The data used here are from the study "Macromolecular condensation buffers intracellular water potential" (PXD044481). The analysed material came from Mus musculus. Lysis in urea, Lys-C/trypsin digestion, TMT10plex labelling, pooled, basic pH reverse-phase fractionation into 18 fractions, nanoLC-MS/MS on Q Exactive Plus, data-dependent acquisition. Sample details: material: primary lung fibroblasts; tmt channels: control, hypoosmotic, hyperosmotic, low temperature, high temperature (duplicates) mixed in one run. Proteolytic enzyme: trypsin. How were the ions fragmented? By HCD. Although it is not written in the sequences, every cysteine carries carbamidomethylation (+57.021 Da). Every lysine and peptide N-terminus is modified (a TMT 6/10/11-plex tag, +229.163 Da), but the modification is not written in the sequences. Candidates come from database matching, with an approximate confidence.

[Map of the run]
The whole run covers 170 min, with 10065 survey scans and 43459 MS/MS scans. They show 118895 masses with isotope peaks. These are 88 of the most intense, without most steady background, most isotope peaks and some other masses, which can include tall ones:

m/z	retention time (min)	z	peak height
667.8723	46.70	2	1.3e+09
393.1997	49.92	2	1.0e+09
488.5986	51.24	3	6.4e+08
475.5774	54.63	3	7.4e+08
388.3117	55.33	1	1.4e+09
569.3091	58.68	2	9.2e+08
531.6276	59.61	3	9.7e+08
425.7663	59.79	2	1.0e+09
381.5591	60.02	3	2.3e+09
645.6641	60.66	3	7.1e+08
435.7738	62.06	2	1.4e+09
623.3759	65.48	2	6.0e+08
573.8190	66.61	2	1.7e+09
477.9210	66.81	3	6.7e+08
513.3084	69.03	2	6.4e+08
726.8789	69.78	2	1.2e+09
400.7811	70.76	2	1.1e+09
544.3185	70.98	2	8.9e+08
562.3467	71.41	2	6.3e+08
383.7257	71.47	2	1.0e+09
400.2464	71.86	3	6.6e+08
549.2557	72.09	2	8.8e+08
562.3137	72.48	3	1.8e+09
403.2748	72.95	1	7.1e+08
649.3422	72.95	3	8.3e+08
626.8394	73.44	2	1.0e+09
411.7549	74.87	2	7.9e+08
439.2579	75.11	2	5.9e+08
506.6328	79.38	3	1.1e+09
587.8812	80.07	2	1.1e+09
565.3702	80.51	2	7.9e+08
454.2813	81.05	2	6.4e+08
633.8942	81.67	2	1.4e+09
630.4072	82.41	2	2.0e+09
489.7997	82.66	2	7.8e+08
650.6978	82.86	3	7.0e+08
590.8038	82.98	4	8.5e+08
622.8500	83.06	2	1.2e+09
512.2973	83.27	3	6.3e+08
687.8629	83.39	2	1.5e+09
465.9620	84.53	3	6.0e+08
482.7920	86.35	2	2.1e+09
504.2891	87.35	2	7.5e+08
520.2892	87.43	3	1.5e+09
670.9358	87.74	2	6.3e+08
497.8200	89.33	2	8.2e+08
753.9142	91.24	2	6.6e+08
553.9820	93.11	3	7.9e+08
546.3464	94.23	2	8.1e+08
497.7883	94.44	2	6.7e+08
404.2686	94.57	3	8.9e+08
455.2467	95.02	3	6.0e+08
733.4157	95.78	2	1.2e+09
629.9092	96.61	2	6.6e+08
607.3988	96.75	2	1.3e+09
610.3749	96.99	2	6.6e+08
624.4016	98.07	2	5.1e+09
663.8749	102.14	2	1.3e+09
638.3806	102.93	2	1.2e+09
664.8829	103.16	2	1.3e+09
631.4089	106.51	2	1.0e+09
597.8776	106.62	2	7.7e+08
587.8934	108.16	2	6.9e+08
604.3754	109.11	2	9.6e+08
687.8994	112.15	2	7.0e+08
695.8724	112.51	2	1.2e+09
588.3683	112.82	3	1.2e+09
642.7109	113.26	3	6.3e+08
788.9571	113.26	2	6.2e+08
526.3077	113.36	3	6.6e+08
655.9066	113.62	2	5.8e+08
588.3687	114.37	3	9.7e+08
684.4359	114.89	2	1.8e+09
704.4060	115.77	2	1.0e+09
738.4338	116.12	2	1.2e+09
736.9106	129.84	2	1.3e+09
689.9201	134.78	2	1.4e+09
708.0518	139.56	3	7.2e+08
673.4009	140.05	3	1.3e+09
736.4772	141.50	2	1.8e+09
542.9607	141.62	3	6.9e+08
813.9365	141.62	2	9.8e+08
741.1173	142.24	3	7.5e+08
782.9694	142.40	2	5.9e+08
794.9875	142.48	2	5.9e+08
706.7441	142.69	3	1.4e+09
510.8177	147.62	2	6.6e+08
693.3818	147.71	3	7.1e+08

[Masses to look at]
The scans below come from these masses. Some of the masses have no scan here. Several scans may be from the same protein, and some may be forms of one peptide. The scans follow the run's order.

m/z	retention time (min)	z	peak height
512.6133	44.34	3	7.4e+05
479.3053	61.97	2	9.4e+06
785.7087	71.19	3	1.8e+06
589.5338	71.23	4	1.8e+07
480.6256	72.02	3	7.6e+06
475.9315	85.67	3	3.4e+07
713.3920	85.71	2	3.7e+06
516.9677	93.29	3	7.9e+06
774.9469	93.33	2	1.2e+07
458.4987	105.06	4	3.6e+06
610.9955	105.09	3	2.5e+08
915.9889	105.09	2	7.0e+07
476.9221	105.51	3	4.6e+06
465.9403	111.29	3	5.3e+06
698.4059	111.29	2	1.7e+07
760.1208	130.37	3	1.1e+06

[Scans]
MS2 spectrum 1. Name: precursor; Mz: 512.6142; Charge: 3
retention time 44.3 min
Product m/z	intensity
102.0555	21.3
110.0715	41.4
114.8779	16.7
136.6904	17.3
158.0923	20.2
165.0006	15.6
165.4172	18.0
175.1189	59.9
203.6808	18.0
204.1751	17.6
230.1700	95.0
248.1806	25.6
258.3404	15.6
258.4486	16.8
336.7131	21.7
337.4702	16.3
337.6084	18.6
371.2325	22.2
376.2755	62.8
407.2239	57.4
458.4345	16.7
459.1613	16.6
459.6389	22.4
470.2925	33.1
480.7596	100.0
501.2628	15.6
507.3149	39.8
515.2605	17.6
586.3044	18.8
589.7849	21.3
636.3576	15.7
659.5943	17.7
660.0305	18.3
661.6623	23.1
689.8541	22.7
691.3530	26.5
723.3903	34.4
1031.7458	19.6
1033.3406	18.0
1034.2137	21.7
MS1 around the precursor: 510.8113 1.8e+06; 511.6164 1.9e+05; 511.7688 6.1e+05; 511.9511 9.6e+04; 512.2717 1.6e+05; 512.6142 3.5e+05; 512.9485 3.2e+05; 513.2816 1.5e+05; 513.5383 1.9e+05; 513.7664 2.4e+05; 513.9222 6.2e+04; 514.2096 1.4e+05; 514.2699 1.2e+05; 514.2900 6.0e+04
Interpretation: TRPNDSEMK
Confidence: 95%
Lower-ranked matches: none found
Fragment ions:
230.17,whole tag
376.28,y1
407.22,b5(2+)
507.31,y2
723.39,y4
470.29,b2-NH3
102.06,imm(E)
515.26,b7(2+)
636.36,y3

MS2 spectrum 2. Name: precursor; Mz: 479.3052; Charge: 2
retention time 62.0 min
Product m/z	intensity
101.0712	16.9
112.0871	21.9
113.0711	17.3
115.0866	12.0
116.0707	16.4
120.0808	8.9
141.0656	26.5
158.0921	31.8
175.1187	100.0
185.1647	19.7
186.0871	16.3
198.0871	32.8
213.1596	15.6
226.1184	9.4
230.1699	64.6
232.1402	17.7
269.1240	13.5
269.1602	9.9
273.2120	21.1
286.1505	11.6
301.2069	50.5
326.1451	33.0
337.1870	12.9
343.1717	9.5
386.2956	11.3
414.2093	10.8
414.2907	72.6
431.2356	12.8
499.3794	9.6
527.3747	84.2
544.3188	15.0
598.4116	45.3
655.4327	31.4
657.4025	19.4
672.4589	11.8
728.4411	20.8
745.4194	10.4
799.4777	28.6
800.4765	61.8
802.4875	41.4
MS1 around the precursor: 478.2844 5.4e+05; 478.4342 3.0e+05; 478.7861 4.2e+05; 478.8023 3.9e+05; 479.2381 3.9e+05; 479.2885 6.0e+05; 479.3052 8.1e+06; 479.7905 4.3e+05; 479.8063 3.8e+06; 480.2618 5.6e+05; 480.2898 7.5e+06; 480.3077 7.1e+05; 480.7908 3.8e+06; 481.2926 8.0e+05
Interpretation: ALLAGQR
Confidence: 99%
Lower-ranked matches: none found
Fragment ions:
175.12,y1
527.37,b3
414.29,b2
230.17,whole tag
301.21,b1
598.41,b4
158.09,y1-NH3
655.43,b5
112.09,imm(R-NH3)
273.21,a1
657.40,y6
101.07,imm(Q)
186.09,internal GQ
544.32,y5
431.24,y4
286.15,y2-NH3
386.30,a2
414.21,y4-NH3
499.38,a3
343.17,y3-NH3

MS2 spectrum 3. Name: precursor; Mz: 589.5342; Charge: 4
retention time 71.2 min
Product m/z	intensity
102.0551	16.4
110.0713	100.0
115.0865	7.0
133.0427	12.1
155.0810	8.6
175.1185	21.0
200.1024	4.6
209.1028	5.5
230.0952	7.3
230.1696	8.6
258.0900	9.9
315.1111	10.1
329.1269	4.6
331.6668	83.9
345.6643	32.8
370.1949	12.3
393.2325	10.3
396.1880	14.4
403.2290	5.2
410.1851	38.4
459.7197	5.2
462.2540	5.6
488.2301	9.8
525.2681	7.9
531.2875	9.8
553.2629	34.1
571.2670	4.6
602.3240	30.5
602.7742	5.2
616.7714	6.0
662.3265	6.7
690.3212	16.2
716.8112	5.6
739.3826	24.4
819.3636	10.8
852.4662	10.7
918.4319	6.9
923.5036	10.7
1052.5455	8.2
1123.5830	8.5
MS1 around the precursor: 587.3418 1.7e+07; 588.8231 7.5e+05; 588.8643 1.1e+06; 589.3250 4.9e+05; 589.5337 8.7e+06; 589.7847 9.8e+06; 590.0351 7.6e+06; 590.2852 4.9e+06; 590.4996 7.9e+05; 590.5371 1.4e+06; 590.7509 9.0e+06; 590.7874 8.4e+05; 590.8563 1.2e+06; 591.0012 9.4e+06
Interpretation: YCHEVGPCAEALHAQVER
Confidence: 99%
Lower-ranked matches: none found
Fragment ions:
110.07,imm(H)
410.19,b4(2+)
553.26,b2
345.66,b3(2+)
602.32,y5
739.38,y6
175.12,y1
102.06,imm(E)
690.32,b3
370.19,y6(2+)
133.04,imm(C(cam))
819.36,b4
852.47,y7
923.50,y8
393.23,b1
315.11,internal GPC
258.09,internal PC
488.23,b6(2+)
531.29,y4
230.17,whole tag
155.08,internal GP
1123.58,y10
1052.55,y9
525.27,a2
230.10,internal PC-CO
918.43,b5
662.33,a3
616.77,b8(2+)
462.25,y8(2+)
716.81,b10(2+)
209.10,internal HA
459.72,b5(2+)
403.23,y3
329.13,internal PCA
200.10,internal AQ

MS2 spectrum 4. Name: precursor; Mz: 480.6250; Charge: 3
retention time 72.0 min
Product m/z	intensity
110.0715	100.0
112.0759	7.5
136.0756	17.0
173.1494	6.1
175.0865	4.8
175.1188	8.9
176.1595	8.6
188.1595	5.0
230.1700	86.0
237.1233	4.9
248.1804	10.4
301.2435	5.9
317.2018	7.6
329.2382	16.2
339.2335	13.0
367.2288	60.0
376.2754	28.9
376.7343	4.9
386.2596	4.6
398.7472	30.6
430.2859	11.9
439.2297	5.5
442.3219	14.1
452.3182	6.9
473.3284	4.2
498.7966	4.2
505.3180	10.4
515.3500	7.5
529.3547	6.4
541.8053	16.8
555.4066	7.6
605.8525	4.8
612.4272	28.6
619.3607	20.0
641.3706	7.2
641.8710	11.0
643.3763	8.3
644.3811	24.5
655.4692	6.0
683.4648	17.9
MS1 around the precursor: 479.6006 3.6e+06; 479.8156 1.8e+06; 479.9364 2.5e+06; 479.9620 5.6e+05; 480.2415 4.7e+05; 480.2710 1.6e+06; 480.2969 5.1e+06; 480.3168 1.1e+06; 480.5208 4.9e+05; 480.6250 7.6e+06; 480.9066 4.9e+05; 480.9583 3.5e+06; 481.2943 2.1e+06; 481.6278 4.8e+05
Interpretation: SLVDTYRK
Confidence: 75%
Lower-ranked matches: none of these (25%)
Fragment ions:
230.17,whole tag
398.75,y4(2+)
376.28,y1
644.38,b4
136.08,imm(Y)
430.29,b2
317.20,b1
515.35,y2-NH3
529.35,b3

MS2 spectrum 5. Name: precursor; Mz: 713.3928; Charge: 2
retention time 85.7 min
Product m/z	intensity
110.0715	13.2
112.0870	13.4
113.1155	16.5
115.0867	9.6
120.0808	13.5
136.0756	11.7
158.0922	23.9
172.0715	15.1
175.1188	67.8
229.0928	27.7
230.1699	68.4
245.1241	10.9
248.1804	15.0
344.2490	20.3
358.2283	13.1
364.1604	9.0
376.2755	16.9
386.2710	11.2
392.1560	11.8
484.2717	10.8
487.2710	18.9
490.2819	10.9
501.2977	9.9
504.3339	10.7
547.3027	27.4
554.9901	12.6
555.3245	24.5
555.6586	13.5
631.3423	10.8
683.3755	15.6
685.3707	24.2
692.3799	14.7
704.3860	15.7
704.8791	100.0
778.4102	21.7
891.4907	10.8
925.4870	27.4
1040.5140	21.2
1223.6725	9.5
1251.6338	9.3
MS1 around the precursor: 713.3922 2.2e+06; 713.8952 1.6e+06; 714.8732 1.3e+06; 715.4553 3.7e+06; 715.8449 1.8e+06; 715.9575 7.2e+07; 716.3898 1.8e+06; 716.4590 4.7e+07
Interpretation: RDFFLANASR
Confidence: 99%
Lower-ranked matches: none found
Fragment ions:
704.88,prec-NH3(2+)
230.17,whole tag
175.12,y1
547.30,b7(2+)
925.49,y8
158.09,y1-NH3
1040.51,y9
704.39,prec-H2O(2+)
120.08,imm(F)
112.09,imm(R-NH3)
386.27,b1
245.12,y2-NH3
490.28,b6(2+)
484.27,b2-NH3
891.49,b5-NH3
501.30,b2

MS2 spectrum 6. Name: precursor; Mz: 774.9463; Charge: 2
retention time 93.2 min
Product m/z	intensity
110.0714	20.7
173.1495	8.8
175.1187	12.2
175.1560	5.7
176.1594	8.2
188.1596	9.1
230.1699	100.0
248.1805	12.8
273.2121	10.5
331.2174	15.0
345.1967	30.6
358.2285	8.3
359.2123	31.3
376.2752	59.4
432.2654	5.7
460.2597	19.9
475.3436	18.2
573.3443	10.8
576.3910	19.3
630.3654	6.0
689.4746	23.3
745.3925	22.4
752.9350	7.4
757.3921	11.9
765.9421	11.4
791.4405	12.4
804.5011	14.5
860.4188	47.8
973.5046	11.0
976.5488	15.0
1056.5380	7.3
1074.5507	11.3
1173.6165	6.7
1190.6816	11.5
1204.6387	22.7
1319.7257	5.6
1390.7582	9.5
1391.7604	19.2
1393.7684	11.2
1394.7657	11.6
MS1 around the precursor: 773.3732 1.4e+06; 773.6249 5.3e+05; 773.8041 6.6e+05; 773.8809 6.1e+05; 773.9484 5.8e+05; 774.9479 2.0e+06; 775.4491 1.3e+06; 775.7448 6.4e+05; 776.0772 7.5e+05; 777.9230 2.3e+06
Interpretation: ETLGDDITVK
Confidence: 99%
Lower-ranked matches: none found
Fragment ions:
230.17,whole tag
376.28,y1
860.42,b6
359.21,b1
689.47,y4
745.39,b5
460.26,b2
576.39,y3
475.34,y2
976.55,y7
331.22,a1
804.50,y5
1190.68,y9
765.94,prec-H2O(2+)
1074.55,b8
973.50,b7
573.34,b3
1056.54,b8-H2O
1173.62,b9
630.37,b4
432.27,a2

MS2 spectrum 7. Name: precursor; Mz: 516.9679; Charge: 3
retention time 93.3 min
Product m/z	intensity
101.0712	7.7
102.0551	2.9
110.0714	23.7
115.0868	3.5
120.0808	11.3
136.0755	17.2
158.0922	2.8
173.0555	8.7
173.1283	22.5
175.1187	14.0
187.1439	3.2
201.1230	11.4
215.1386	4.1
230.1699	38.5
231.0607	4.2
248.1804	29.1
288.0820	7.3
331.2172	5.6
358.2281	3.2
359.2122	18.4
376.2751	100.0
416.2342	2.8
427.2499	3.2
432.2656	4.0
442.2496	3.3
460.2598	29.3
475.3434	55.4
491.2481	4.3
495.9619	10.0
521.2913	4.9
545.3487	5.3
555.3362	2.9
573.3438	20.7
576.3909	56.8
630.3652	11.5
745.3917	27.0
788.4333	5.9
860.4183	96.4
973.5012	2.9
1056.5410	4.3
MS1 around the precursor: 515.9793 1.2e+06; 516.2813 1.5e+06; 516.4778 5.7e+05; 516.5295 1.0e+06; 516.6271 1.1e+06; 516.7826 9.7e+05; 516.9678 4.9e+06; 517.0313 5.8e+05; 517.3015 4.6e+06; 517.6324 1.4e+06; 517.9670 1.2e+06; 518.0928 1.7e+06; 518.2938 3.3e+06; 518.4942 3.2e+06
The same neutral mass as scan 6, at another charge and at about the same time. Shared peaks include that scan's b3, b4, b5, b6, b7, y1, y2 and y3.
Interpretation: ETLGDDITVK
Confidence: 99%
Lower-ranked matches: none found
Fragment ions:
376.28,y1
860.42,b6
576.39,y3
475.34,y2
230.17,whole tag
460.26,b2
745.39,b5
173.13,internal TV-CO
573.34,b3
359.21,b1
630.37,b4
201.12,internal TV
173.06,internal GD
288.08,internal GDD
331.22,a1
545.35,a3
1056.54,b8-H2O
231.06,internal DD
215.14,internal TL
432.27,a2
442.25,b2-H2O
187.14,internal TL-CO
973.50,b7
555.34,b3-H2O
102.06,imm(E)

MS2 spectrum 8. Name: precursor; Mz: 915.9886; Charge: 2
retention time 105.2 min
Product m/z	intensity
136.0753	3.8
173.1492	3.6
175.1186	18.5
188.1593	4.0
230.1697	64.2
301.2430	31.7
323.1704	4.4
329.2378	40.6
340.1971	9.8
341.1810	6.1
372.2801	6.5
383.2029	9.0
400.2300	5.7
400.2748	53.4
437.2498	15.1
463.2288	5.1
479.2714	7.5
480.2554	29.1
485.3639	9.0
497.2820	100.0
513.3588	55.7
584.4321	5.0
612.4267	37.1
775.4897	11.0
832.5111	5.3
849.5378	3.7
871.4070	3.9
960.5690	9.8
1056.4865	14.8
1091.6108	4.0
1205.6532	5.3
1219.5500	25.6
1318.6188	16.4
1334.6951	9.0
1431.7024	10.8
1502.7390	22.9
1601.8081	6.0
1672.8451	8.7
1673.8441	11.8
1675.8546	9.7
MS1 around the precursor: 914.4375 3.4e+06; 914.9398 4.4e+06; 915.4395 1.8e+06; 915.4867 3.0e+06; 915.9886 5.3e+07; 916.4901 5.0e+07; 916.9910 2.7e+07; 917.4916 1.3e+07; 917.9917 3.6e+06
Interpretation: VALVYGQMNEPPGAR
Confidence: 99%
Lower-ranked matches: none found
Fragment ions:
497.28,y5
230.17,whole tag
513.36,b3
400.27,b2
329.24,b1
612.43,b4
301.24,a1
480.26,y5-NH3
1219.55,y11
1502.74,y14
175.12,y1
1318.62,y12
1056.49,y10
775.49,b5
1431.70,y13
960.57,b7
1334.70,b10
383.20,y4-NH3
485.36,a3
372.28,a2
400.23,y4
832.51,b6
1205.65,b9
584.43,a4
323.17,internal PPGA
1091.61,b8
871.41,y8
136.08,imm(Y)

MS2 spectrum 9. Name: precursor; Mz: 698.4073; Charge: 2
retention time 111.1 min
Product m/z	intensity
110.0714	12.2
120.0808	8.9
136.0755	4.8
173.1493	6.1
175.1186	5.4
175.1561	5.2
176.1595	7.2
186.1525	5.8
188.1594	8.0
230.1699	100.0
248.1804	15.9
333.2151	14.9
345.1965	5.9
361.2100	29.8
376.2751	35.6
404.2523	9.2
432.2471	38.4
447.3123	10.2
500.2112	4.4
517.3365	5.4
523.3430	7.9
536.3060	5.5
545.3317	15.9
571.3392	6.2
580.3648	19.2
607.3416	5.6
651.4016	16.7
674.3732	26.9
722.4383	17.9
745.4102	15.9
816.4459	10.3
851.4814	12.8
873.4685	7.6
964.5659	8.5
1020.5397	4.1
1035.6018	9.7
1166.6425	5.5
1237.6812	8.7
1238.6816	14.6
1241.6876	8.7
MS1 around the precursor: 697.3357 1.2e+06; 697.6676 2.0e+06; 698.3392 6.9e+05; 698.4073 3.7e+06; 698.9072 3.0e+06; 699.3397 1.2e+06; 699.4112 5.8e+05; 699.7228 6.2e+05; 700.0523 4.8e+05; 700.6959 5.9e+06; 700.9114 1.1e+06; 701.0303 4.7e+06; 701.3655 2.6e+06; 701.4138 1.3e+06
Interpretation: MAIEAAGFK
Confidence: 99%
Lower-ranked matches: none found
Fragment ions:
230.17,whole tag
432.25,b2
376.28,y1
361.21,b1
674.37,b4
580.36,y3
722.44,y5
651.40,y4
545.33,b3
745.41,b5
333.22,a1
851.48,y6
816.45,b6
1035.60,y8
404.25,a2
120.08,imm(F)
964.57,y7
523.34,y2
873.47,b7
517.34,a3
1020.54,b8

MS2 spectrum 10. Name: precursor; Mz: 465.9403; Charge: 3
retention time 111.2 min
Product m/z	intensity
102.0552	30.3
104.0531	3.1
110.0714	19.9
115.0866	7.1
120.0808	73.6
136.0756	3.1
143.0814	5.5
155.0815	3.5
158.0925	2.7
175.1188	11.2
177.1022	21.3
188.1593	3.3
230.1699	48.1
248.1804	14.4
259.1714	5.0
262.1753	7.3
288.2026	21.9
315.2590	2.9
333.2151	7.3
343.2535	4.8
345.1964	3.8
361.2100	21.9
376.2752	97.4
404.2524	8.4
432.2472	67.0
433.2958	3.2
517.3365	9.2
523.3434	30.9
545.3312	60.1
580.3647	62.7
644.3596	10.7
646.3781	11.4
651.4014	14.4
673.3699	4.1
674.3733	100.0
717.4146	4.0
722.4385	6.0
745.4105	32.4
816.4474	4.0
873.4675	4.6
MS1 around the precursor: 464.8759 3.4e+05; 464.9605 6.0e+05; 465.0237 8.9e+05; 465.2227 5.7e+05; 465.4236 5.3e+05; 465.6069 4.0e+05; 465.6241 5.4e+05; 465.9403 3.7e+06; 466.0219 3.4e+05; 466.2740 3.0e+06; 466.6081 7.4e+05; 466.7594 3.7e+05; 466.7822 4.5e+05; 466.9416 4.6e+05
The same neutral mass as scan 9, in a different charge state and at about the same time. The peaks in common include that scan's b5, b6, b7, y1, y2, y3, y4 and y5.
Interpretation: MAIEAAGFK
Confidence: 99%
Lower-ranked matches: none found
Fragment ions:
674.37,b4
376.28,y1
120.08,imm(F)
432.25,b2
580.36,y3
545.33,b3
230.17,whole tag
745.41,b5
523.34,y2
102.06,imm(E)
361.21,b1
651.40,y4
646.38,a4
517.34,a3
404.25,a2
262.18,y2(2+)
333.22,a1
115.09,internal AA-CO
722.44,y5
143.08,internal AA
873.47,b7
816.45,b6
717.41,a5
104.05,imm(M)

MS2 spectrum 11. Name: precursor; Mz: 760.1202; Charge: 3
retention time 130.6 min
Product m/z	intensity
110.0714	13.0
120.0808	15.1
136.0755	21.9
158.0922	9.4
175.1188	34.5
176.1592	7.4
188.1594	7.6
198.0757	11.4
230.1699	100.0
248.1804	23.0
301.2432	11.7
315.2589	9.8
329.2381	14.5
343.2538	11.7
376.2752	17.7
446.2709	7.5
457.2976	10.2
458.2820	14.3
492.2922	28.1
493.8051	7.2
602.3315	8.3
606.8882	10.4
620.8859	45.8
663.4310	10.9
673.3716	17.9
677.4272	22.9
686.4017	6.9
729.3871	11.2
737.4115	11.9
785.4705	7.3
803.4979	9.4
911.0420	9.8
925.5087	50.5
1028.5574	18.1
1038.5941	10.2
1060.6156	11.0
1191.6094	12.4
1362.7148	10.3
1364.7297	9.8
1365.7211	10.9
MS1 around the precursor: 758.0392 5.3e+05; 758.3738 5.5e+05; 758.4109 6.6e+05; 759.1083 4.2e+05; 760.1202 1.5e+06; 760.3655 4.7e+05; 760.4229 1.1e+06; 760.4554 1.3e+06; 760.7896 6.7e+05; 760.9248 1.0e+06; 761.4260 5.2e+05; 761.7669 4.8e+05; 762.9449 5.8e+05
Interpretation: LDSGAPIKIPVGPETLGR
Confidence: 99%
Lower-ranked matches: none found
Fragment ions:
230.17,whole tag
925.51,y9
620.89,b8(2+)
175.12,y1
677.43,b9(2+)
673.37,b5
458.28,b2
343.25,b1
729.39,y7
1038.59,y10
315.26,a1
911.04,y16(2+)
803.50,y13(2+)
158.09,y1-NH3
602.33,b4
446.27,y4

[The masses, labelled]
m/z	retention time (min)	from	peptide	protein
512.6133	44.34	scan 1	TRPNDSEMK	Mybbp1a
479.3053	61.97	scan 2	ALLAGQR	Nfkb2
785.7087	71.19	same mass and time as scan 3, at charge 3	YCHEVGPCAEALHAQVER	Mybbp1a
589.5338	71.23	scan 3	YCHEVGPCAEALHAQVER	Mybbp1a
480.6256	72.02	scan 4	SLVDTYRK (uncertain)	Nfkb2, if the peptide is right
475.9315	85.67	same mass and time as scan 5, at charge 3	RDFFLANASR	Capn1
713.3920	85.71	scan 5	RDFFLANASR	Capn1
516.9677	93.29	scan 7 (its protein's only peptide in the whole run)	ETLGDDITVK	Sppl2a (rests on one peptide)
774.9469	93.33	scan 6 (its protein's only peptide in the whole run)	ETLGDDITVK	Sppl2a (rests on one peptide)
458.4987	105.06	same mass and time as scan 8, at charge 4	VALVYGQMNEPPGAR	Atp5f1b
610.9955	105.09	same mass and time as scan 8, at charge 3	VALVYGQMNEPPGAR	Atp5f1b
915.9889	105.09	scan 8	VALVYGQMNEPPGAR	Atp5f1b
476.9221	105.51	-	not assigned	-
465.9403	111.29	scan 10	MAIEAAGFK	Capn1
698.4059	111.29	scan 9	MAIEAAGFK	Capn1
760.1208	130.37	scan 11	LDSGAPIKIPVGPETLGR	Atp5f1b

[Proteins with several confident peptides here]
- Scans 1 and 3: 2 peptides of Myb-binding protein 1A (Mybbp1a, Q7TPV4). These scans cover residues 61-69 and 889-906 of its 1344 residues.
- Scans 5, 9 and 10: 2 peptides of Calpain-1 catalytic subunit (Capn1, O35350). These scans cover residues 461-470 and 641-649 of its 713 residues.
- Scans 8 and 11: 2 peptides of ATP synthase F(1) complex catalytic subunit beta, mitochondrial (Atp5f1b, P56480). These scans cover residues 126-143 and 265-279 of its 529 residues.